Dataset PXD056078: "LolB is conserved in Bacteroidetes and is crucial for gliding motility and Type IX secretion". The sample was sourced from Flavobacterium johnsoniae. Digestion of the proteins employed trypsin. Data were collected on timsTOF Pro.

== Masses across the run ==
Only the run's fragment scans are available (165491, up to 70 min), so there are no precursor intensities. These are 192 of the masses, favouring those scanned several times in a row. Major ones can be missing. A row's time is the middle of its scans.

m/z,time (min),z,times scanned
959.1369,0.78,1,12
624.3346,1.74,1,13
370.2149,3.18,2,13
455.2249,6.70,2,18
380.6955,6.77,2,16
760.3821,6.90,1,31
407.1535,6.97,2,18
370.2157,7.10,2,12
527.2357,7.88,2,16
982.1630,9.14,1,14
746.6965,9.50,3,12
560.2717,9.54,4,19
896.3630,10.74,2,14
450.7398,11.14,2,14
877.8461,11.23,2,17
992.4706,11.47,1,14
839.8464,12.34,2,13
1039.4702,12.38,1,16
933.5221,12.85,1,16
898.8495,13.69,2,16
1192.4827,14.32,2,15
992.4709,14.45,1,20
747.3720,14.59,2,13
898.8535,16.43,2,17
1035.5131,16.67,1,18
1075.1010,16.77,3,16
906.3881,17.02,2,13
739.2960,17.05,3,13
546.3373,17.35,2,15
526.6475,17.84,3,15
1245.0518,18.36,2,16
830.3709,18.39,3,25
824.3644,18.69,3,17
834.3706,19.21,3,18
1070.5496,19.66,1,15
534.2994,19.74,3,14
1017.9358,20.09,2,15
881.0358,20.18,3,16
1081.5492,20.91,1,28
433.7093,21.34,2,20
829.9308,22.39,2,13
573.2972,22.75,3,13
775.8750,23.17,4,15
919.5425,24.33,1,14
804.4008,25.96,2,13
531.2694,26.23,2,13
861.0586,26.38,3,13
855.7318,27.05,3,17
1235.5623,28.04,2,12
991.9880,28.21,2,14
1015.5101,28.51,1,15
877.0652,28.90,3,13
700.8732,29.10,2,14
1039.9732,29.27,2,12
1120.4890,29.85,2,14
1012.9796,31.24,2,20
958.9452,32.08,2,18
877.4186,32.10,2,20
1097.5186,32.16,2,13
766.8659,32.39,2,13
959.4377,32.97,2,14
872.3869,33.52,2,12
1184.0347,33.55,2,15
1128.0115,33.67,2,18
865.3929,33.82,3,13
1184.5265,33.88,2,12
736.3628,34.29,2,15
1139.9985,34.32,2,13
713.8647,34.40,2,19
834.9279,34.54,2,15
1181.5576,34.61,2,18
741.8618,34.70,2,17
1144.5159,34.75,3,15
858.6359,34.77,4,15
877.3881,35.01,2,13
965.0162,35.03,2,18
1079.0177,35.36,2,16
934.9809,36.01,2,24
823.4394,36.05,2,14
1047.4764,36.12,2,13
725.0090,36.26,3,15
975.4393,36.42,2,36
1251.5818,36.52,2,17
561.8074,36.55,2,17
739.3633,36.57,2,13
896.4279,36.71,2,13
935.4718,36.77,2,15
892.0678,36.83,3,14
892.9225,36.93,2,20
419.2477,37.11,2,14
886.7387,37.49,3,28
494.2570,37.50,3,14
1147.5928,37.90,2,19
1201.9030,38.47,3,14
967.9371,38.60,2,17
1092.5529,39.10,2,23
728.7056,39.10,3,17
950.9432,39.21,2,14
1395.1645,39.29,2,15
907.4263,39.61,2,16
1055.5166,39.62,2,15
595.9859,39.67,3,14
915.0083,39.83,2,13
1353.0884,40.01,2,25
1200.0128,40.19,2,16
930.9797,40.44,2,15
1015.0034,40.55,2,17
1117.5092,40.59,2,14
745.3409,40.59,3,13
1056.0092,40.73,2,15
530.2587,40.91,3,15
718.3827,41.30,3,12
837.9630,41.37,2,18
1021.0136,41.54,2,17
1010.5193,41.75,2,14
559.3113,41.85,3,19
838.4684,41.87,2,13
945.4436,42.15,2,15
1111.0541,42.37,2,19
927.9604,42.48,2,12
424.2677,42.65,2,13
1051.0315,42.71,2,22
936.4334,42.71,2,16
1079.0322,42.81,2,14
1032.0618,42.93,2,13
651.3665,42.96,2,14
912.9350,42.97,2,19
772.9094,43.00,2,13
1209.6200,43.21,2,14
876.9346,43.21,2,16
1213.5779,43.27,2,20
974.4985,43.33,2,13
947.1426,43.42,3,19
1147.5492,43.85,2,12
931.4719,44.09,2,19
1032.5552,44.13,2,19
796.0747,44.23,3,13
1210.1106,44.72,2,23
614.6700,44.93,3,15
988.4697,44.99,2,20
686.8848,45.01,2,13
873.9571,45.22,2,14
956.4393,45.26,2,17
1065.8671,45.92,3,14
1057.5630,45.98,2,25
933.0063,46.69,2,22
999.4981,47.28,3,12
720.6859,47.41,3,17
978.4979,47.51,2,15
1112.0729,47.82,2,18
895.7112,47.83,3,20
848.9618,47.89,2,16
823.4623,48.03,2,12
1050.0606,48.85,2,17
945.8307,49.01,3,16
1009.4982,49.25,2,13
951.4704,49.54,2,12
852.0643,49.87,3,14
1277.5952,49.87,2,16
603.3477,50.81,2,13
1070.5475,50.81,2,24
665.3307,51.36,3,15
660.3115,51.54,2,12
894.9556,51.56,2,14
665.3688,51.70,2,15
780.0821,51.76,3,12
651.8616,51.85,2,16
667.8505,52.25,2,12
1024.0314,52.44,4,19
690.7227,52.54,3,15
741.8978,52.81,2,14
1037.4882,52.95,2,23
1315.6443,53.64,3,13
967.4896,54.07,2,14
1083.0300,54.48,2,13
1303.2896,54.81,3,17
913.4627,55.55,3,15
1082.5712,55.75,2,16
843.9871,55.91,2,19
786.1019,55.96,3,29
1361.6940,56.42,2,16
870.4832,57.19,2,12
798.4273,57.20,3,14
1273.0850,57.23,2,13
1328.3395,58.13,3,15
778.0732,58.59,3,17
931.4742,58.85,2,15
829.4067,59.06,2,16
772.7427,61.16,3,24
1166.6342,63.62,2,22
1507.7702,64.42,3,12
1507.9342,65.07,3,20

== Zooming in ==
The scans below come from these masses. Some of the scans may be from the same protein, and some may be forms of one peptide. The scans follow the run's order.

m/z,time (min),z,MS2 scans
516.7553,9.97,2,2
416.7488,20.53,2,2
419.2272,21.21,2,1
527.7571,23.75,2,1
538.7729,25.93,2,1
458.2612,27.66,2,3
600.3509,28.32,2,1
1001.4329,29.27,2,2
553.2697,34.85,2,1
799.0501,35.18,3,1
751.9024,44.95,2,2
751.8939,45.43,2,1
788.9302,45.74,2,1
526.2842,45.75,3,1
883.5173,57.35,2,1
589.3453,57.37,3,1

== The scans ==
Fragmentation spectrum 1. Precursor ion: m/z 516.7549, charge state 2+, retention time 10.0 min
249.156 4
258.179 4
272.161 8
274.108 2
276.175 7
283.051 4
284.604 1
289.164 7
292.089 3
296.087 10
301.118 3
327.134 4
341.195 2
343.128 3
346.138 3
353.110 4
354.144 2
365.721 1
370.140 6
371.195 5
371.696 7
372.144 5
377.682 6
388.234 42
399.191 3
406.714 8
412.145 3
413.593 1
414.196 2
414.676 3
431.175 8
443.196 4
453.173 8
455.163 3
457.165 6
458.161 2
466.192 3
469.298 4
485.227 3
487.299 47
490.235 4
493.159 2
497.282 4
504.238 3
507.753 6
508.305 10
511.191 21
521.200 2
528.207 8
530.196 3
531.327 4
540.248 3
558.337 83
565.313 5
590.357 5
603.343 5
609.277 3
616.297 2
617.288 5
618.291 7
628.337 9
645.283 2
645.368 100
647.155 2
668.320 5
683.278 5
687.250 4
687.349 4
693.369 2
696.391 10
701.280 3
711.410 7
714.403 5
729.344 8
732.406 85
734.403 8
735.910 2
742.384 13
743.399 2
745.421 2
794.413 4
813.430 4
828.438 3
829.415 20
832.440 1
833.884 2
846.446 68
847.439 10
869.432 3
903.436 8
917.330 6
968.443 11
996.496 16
Candidate sequences: {"GENSSAVVNR": "99%"}
Peak identities: 289.164 (y2 +NR), 388.234 (y3 +V), 487.299 (y4 +V), 558.337 (y5 +A), 645.368 (y6 +S), 732.406 (y7 +S), 846.446 (y8 +N), 301.118 (b3 +GEN), 645.283 (b7), 628.337 (y6-NH3), 714.403 (y7-H2O), 828.438 (y8-H2O), 829.415 (y8-NH3), 370.140 (b4-H2O), 457.165 (b5-H2O), 528.207 (b6-H2O), 617.288 (a7), 507.753 (prec-H2O²⁺)

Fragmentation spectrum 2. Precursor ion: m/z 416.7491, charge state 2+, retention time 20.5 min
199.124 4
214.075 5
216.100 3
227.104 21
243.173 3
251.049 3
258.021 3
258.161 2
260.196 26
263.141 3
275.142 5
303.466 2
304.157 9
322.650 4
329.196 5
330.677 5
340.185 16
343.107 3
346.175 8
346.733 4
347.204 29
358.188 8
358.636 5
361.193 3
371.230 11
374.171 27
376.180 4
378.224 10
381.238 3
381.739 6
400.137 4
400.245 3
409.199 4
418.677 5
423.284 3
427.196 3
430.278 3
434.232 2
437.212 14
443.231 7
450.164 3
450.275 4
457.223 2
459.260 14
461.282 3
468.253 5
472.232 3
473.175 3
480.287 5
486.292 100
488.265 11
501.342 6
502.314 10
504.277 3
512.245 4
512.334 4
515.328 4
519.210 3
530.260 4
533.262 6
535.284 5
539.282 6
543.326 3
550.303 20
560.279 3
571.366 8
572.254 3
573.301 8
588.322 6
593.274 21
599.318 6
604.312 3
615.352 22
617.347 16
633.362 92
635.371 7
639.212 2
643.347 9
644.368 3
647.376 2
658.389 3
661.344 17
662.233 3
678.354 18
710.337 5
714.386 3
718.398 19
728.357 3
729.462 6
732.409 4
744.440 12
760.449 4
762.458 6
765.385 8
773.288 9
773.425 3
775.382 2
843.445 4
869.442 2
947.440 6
Candidate sequences: {"AKFPEIK": "30%", "anything else": "70%"}
Peak identities: 260.196 (y2 +IK), 486.292 (y4 +PE), 633.362 (y5 +F), 381.238 (y6²⁺ +K), 347.204 (b3 +AKF), 573.301 (b5 +PE), 243.173 (y2-NH3), 371.230 (y3-H2O), 615.352 (y5-H2O), 744.440 (y6-NH3), 329.196 (b3-H2O), 340.185 (int(PEI)), 374.171 (int(FPE))

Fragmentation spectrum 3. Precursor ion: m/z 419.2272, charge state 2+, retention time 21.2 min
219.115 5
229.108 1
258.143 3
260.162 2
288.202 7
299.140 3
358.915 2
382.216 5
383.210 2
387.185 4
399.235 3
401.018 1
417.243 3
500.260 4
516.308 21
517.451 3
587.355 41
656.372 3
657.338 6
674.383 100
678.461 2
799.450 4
Candidate sequences: {"YSAVELR": "99%"}
Peak identities: 288.202 (y2 +LR), 417.243 (y3 +E), 516.308 (y4 +V), 587.355 (y5 +A), 674.383 (y6 +S), 399.235 (y3-H2O), 656.372 (y6-H2O), 258.143 (int(SAV)), 387.185 (int(SAVE))

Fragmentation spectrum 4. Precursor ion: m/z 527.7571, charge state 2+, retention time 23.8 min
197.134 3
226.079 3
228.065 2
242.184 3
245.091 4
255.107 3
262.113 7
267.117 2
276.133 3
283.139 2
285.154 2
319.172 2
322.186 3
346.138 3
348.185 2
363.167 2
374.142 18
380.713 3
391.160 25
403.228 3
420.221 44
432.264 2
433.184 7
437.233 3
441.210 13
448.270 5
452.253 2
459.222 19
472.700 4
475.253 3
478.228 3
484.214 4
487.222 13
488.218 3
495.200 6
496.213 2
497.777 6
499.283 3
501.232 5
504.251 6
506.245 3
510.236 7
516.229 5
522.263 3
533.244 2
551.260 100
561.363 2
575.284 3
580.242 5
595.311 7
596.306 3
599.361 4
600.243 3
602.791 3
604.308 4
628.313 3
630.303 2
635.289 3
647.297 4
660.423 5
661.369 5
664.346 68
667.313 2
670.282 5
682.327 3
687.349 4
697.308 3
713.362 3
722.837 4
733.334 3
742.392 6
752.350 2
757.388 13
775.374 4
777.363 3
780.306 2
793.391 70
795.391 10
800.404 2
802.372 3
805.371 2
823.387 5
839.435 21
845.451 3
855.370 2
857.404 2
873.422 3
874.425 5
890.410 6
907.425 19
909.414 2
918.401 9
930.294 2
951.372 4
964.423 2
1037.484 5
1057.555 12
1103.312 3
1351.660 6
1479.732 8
Candidate sequences: {"FNELMTGSR": "99%"}
Peak identities: 319.172 (y3 +GSR), 420.221 (y4 +T), 551.260 (y5 +M), 276.133 (y5²⁺), 664.346 (y6 +L), 793.391 (y7 +E), 907.425 (y8 +N), 391.160 (b3 +FNE), 504.251 (b4 +L), 635.289 (b5 +M), 533.244 (y5-H2O), 775.374 (y7-H2O), 890.410 (y8-NH3), 245.091 (b2-NH3), 374.142 (b3-NH3), 487.222 (b4-NH3), 363.167 (a3), 488.218 (int(NELM))

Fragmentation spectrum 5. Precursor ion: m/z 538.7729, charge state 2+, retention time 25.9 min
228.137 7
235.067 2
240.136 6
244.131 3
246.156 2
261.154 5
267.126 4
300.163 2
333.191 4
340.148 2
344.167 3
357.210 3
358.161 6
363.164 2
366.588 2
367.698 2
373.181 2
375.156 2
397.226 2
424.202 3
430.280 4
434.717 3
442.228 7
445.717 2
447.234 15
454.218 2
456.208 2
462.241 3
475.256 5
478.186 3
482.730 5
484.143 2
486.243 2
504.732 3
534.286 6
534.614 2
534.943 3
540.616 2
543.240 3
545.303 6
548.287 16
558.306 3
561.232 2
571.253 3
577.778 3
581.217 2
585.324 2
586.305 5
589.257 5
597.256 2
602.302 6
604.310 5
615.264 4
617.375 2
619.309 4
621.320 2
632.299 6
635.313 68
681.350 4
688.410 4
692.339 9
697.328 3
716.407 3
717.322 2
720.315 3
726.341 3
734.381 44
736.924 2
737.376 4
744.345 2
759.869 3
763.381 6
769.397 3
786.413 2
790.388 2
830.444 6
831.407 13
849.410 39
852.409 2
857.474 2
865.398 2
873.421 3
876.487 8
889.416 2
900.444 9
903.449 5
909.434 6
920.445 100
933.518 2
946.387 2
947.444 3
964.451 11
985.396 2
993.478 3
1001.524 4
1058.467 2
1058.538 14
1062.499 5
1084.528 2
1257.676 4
Candidate sequences: {"GVADVSTWGGK": "99%"}
Peak identities: 261.154 (y3 +GGK), 447.234 (y4 +W), 548.287 (y5 +T), 635.313 (y6 +S), 734.381 (y7 +V), 367.698 (y7²⁺), 849.410 (y8 +D), 920.445 (y9 +A), 228.137 (b3 +GVA), 442.228 (b5 +DV), 244.131 (y3-NH3), 831.407 (y8-H2O)

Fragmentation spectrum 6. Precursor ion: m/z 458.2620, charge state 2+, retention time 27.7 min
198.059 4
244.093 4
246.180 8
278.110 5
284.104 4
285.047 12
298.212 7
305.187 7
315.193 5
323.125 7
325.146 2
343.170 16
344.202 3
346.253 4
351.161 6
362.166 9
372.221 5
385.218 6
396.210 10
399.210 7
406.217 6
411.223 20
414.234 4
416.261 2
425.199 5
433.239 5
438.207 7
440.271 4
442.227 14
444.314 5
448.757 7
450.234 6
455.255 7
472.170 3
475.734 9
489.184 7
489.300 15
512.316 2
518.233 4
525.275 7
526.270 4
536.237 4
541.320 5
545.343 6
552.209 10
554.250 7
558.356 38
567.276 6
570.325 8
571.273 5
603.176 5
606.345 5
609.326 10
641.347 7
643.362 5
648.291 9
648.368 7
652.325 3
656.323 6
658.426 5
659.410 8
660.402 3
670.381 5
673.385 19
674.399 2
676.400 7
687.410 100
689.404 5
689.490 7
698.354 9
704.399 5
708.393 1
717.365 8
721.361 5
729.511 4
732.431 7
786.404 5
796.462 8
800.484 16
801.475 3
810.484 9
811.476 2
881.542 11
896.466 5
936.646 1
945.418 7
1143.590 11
Candidate sequences: {"DLENVVVK": "99%"}
Peak identities: 246.180 (y2 +VK), 444.314 (y4 +VV), 558.356 (y5 +N), 687.410 (y6 +E), 344.202 (y6²⁺), 800.484 (y7 +L), 571.273 (b5), 670.381 (y6-NH3), 554.250 (b5-NH3), 652.325 (b6-H2O), 298.212 (int(VVV)), 442.227 (int(ENVV))

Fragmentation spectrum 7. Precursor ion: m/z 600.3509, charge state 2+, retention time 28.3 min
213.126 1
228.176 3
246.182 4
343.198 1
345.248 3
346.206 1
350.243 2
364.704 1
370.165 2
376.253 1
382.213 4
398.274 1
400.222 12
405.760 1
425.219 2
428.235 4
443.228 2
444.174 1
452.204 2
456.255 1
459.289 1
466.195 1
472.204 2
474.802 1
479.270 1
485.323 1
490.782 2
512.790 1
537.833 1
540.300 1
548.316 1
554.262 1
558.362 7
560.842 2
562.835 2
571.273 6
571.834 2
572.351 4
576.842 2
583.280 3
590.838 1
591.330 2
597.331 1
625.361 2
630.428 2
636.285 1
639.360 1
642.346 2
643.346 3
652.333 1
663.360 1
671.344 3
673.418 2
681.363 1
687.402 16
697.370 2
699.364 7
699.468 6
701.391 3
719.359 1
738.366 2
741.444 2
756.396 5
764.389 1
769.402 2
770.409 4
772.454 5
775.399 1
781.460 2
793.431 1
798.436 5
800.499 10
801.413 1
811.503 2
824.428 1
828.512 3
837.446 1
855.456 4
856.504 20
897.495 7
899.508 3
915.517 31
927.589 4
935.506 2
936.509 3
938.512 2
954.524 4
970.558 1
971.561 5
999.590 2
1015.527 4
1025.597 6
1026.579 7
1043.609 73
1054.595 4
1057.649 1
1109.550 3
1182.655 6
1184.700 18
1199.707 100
Against scan 6, this peptide measures about 284.18 Da heavier. Shared peaks include that scan's y2, y5, y6 and y7. Shifted by that mass: that scan's b5 to 855.456 (b8 here).
Candidate sequences: {"GVKDLENVVVK": "99%"}
Peak identities: 246.182 (y2 +VK), 345.248 (y3 +V), 558.362 (y5 +NV), 687.402 (y6 +E), 800.499 (y7 +L), 915.517 (y8 +D), 1043.609 (y9 +K), 571.834 (y10²⁺ +V), 400.222 (b4), 642.346 (b6 +LE), 756.396 (b7 +N), 855.456 (b8 +V), 428.235 (b8²⁺), 954.524 (b9 +V), 897.495 (y8-H2O), 1025.597 (y9-H2O), 1026.579 (y9-NH3), 562.835 (y10-H2O²⁺), 382.213 (b4-H2O), 738.366 (b7-H2O), 837.446 (b8-H2O), 936.509 (b9-H2O), 1199.707 (prec), 343.198 (int(VKD)), 472.204 (int(DLEN))

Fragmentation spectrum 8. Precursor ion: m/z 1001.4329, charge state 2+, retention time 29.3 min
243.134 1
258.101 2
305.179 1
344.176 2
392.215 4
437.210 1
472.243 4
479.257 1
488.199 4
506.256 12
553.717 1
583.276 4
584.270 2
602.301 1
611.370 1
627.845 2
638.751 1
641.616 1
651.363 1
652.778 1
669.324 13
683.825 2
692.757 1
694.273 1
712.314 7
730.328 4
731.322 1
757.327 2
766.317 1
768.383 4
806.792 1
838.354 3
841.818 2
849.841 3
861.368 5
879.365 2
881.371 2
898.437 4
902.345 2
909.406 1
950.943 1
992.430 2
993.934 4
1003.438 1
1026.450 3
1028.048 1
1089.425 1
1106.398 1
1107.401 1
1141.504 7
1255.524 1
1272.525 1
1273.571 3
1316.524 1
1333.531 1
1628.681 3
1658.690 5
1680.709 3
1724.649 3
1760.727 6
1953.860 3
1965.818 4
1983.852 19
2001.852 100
Candidate sequences: {"ELTQEEMDEEVYNSASK": "99%"}
Peak identities: 305.179 (y3 +ASK), 392.215 (y4 +S), 506.256 (y5 +N), 669.324 (y6 +Y), 768.383 (y7 +V), 1141.504 (y10 +DEE), 1272.525 (y11 +M), 1658.690 (y14 +QEE), 243.134 (b2 +EL), 344.176 (b3 +T), 472.243 (b4 +Q), 730.328 (b6 +EE), 861.368 (b7 +M), 1333.531 (b11), 1255.524 (y11-NH3), 583.276 (b5-H2O), 712.314 (b6-H2O), 1316.524 (b11-NH3), 992.430 (prec-H2O²⁺), 2001.852 (prec), 488.199 (int(TQEE))

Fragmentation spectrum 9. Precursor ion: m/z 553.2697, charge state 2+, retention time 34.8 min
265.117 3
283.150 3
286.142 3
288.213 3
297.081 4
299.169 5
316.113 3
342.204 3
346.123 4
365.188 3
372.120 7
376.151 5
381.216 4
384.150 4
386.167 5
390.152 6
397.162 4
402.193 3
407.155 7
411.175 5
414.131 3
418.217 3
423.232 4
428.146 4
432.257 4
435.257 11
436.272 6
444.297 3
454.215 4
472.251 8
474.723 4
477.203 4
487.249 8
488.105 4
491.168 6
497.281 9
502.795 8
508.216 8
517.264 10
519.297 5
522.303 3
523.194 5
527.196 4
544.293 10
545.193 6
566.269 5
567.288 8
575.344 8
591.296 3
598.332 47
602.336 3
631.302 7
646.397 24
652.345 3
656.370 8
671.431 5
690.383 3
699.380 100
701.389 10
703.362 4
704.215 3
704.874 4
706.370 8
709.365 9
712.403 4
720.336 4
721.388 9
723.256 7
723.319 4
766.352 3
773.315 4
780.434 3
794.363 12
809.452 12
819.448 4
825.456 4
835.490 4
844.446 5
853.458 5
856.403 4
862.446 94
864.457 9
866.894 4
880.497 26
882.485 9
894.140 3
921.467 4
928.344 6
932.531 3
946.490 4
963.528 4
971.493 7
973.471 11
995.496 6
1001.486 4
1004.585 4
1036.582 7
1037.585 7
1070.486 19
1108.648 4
Candidate sequences: {"DQYTYFIR": "85%", "anything else": "15%"}
Peak identities: 598.332 (y4), 699.380 (y5 +T), 862.446 (y6 +Y), 407.155 (b3 +DQY), 844.446 (y6-H2O), 973.471 (y7-NH3), 487.249 (y7-NH3²⁺), 491.168 (b4-NH3)

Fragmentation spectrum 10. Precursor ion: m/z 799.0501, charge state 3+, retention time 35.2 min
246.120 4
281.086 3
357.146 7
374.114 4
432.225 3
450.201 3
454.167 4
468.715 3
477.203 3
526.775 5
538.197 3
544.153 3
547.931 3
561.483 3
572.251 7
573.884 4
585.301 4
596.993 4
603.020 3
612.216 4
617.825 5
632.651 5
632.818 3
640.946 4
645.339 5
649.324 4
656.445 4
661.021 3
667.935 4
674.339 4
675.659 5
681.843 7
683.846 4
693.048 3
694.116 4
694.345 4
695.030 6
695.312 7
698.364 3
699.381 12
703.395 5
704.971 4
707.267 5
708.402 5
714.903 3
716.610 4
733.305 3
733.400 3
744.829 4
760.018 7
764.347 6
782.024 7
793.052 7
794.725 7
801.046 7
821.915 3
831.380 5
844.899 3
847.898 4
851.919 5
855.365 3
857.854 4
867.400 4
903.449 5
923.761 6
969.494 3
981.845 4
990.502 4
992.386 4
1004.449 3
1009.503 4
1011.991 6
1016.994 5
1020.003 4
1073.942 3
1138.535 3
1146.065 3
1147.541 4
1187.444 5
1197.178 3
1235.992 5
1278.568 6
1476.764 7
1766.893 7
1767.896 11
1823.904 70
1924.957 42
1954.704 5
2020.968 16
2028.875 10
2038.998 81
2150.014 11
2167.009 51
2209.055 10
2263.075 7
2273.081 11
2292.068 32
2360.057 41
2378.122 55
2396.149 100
Candidate sequences: {"NNQNTGGAYIEKDQYTYFIR": "90%"}
Peak identities: 699.381 (y5), 990.502 (y7 +QY), 681.843 (y10²⁺ +EKD), 1766.893 (y14), 1823.904 (y15 +G), 1924.957 (y16 +T), 2038.998 (y17 +N), 1020.003 (y17²⁺), 2167.009 (y18 +Q), 357.146 (b3 +NNQ), 572.251 (b5 +NT), 903.449 (y15-H2O²⁺), 2020.968 (y17-H2O), 2150.014 (y18-NH3), 2263.075 (y19-H2O), 454.167 (b4-NH3), 793.052 (prec-H2O³⁺), 1767.896 (y14 iso1)

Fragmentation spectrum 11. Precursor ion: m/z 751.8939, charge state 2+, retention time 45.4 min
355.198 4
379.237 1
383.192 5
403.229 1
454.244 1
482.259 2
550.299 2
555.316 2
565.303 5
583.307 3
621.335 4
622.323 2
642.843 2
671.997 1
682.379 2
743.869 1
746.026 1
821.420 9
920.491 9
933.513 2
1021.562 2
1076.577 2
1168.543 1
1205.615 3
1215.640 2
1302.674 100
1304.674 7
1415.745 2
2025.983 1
Candidate sequences: {"SLPEGVVAEAFIDR": "99%"}
Peak identities: 403.229 (y3 +IDR), 550.299 (y4 +F), 621.335 (y5 +A), 821.420 (y7 +AE), 920.491 (y8 +V), 1076.577 (y10 +GV), 1205.615 (y11 +E), 1302.674 (y12 +P), 1415.745 (y13 +L), 583.307 (b6), 682.379 (b7 +V), 642.843 (y12-H2O²⁺), 565.303 (b6-H2O), 555.316 (a6), 383.192 (int(PEGV)), 482.259 (int(PEGVV))

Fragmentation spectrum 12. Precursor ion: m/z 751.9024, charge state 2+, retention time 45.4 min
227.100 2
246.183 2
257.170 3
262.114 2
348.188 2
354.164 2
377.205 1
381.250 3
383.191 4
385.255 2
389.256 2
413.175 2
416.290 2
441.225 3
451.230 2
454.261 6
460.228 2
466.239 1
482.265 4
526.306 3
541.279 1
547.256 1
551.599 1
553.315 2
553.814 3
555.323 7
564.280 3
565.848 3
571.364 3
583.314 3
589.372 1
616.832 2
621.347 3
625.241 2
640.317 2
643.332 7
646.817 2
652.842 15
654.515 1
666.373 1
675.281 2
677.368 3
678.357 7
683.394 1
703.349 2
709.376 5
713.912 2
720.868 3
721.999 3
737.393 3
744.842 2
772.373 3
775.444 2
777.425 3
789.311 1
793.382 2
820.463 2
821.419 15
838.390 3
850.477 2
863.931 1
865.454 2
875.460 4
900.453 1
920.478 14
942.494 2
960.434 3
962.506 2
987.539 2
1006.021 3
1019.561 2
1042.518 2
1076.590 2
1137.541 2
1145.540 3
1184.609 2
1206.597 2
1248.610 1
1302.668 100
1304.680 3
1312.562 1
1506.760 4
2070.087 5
Same precursor as scan 11 and at about the same time. The peaks in common include that scan's b6, y5, y7, y8, y10 and y12.
Candidate sequences: {"SLPEGVVAEAFIDR": "90%"}
Peak identities: 621.347 (y5), 821.419 (y7 +AE), 920.478 (y8 +V), 1019.561 (y9 +V), 1076.590 (y10 +G), 1302.668 (y12 +PE), 583.314 (b6), 643.332 (y12-NH3²⁺), 466.239 (b5-H2O), 482.265 (int(PEGVV))

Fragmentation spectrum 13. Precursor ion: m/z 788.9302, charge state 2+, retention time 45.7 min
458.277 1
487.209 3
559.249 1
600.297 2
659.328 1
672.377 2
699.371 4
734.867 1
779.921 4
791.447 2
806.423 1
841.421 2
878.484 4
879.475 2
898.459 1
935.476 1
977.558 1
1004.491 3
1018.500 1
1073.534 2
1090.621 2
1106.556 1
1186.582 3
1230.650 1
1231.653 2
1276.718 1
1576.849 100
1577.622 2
Candidate sequences: {"DGKGEIVSGMVLMLK": "99%"}
Peak identities: 791.447 (y7), 878.484 (y8 +S), 977.558 (y9 +V), 1090.621 (y10 +I), 1276.718 (y12 +GE), 487.209 (b5), 600.297 (b6 +I), 699.371 (b7 +V), 1073.534 (b11), 659.328 (b13²⁺ +LM), 779.921 (prec-H2O²⁺), 1576.849 (prec)

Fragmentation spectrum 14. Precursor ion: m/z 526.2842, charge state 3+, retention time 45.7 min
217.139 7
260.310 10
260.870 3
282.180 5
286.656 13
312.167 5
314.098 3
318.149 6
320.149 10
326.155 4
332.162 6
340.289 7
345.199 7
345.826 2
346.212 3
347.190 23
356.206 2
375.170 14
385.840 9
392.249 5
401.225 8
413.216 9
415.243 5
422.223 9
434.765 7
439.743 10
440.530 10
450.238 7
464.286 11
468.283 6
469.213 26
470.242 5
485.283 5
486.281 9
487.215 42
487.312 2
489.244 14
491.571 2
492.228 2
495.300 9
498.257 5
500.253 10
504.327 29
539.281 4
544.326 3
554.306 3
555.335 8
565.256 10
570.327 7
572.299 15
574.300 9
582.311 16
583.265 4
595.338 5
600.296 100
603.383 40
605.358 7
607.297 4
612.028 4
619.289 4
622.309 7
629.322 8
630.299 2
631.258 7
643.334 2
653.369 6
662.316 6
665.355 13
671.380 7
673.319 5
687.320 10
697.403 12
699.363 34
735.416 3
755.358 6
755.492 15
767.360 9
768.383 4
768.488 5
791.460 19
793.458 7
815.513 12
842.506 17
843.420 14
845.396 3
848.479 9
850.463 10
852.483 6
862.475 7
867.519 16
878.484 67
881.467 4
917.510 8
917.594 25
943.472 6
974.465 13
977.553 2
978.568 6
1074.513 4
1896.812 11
The same neutral mass as scan 13, at another charge and at about the same time. Recurring here: that scan's b5, b6, b7, y7, y8 and y9.
Candidate sequences: {"DGKGEIVSGMVLMLK": "99%"}
Peak identities: 504.327 (y4), 603.383 (y5 +V), 791.460 (y7 +GM), 878.484 (y8 +S), 439.743 (y8²⁺), 977.553 (y9 +V), 487.215 (b5), 600.296 (b6 +I), 699.363 (b7 +V), 843.420 (b9 +SG), 974.465 (b10 +M), 469.213 (b5-H2O), 583.265 (b6-NH3), 768.383 (b8-H2O), 413.216 (b9-H2O²⁺), 375.170 (int(VSGM)), 401.225 (int(GMVL))

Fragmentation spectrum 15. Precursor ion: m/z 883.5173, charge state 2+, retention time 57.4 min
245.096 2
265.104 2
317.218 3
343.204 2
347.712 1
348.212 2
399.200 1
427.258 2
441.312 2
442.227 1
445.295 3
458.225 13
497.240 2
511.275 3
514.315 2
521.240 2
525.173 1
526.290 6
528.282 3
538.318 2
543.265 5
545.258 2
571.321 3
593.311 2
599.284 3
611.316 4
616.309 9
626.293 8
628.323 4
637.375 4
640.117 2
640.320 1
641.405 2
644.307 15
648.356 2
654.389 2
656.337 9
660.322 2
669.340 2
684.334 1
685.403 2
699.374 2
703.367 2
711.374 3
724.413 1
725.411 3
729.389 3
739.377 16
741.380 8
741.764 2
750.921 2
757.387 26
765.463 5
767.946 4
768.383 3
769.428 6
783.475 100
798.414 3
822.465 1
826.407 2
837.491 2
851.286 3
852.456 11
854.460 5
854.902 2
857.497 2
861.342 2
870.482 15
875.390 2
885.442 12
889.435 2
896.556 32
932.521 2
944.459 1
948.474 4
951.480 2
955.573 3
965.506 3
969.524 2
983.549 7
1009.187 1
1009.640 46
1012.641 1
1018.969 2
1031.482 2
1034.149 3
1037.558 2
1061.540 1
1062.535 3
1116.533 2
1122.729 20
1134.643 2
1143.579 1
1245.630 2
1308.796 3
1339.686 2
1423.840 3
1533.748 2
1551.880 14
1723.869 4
Candidate sequences: {"TIQDWIIIPQLQGIK": "99%"}
Peak identities: 317.218 (y3 +GIK), 783.475 (y7), 896.556 (y8 +I), 1009.640 (y9 +I), 1122.729 (y10 +I), 1308.796 (y11 +W), 1423.840 (y12 +D), 1551.880 (y13 +Q), 343.204 (b3 +TIQ), 458.225 (b4 +D), 644.307 (b5 +W), 757.387 (b6 +I), 870.482 (b7 +I), 983.549 (b8 +I), 767.946 (y13-NH3²⁺), 626.293 (b5-H2O), 739.377 (b6-H2O), 852.456 (b7-H2O), 616.309 (a5), 729.389 (a6), 528.282 (int(DWII))

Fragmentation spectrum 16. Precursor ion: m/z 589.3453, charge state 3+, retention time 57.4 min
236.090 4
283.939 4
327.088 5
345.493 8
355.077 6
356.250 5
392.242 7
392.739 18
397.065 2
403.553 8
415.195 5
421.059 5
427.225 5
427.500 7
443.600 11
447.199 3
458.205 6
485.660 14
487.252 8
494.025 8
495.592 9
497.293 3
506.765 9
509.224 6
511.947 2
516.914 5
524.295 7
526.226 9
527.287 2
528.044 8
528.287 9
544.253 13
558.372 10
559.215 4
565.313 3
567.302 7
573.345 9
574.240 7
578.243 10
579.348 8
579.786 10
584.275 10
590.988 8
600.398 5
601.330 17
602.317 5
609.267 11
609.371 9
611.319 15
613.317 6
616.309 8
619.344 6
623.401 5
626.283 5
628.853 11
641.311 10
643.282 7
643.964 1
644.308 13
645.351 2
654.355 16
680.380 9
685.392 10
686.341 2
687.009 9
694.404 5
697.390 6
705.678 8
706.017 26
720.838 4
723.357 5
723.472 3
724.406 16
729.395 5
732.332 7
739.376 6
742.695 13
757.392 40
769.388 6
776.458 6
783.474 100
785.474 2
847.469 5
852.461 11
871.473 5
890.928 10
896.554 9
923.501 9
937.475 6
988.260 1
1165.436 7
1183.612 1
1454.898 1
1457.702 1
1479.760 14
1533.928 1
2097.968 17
Same neutral mass as scan 15, at another charge and at about the same time. Recurring here: that scan's b5, b6, y7 and y8.
Candidate sequences: {"TIQDWIIIPQLQGIK": "90%"}
Peak identities: 558.372 (y5), 783.474 (y7 +PQ), 392.242 (y7²⁺), 896.554 (y8 +I), 776.458 (y13²⁺), 644.308 (b5), 757.392 (b6 +I), 626.283 (b5-H2O), 739.376 (b6-H2O), 852.461 (b7-H2O), 616.309 (a5), 729.395 (a6), 528.287 (int(DWII))

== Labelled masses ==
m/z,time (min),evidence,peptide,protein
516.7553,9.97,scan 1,GENSSAVVNR,Cobalt-zinc-cadmium resistance protein CzcA (A0A1M5MNE7)
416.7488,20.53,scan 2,AKFPEIK (only a guess),"Cobalt-zinc-cadmium resistance protein CzcA (A0A1M5MNE7), if the peptide is right"
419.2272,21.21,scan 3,YSAVELR,Cobalt-zinc-cadmium resistance protein CzcA (A0A1M5MNE7)
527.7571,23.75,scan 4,FNELMTGSR,Cobalt-zinc-cadmium resistance protein CzcA (A0A1M5MNE7)
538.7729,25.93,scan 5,GVADVSTWGGK,Cobalt-zinc-cadmium resistance protein CzcA (A0A1M5MNE7)
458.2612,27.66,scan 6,DLENVVVK,Cobalt-zinc-cadmium resistance protein CzcA (A0A1M5MNE7)
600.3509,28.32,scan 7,GVKDLENVVVK,Cobalt-zinc-cadmium resistance protein CzcA (A0A1M5MNE7)
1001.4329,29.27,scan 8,ELTQEEMDEEVYNSASK,Cobalt-zinc-cadmium resistance protein CzcA (A0A1M5MNE7)
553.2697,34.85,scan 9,DQYTYFIR,Cobalt-zinc-cadmium resistance protein CzcA (A0A1M5MNE7)
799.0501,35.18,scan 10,NNQNTGGAYIEKDQYTYFIR,Cobalt-zinc-cadmium resistance protein CzcA (A0A1M5MNE7)
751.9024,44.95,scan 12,SLPEGVVAEAFIDR,Cobalt-zinc-cadmium resistance protein CzcA (A0A1M5MNE7)
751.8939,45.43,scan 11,SLPEGVVAEAFIDR,Cobalt-zinc-cadmium resistance protein CzcA (A0A1M5MNE7)
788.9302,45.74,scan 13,DGKGEIVSGMVLMLK,Cobalt-zinc-cadmium resistance protein CzcA (A0A1M5MNE7)
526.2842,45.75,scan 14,DGKGEIVSGMVLMLK,Cobalt-zinc-cadmium resistance protein CzcA (A0A1M5MNE7)
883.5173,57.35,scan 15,TIQDWIIIPQLQGIK,Cobalt-zinc-cadmium resistance protein CzcA (A0A1M5MNE7)
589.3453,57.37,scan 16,TIQDWIIIPQLQGIK,Cobalt-zinc-cadmium resistance protein CzcA (A0A1M5MNE7)

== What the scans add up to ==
- Scans 1, 3, 4, 5, 6, 7, 8, 9, 10, 11, 12, 13, 14, 15 and 16: 12 peptides of Cobalt-zinc-cadmium resistance protein CzcA (SAMN05444388_104237, A0A1M5MNE7). These scans cover residues 155-187, 217-236, 243-253, 282-306, 317-330, 427-443 and 673-681 of its 1039 residues. Scan 2 may belong here too.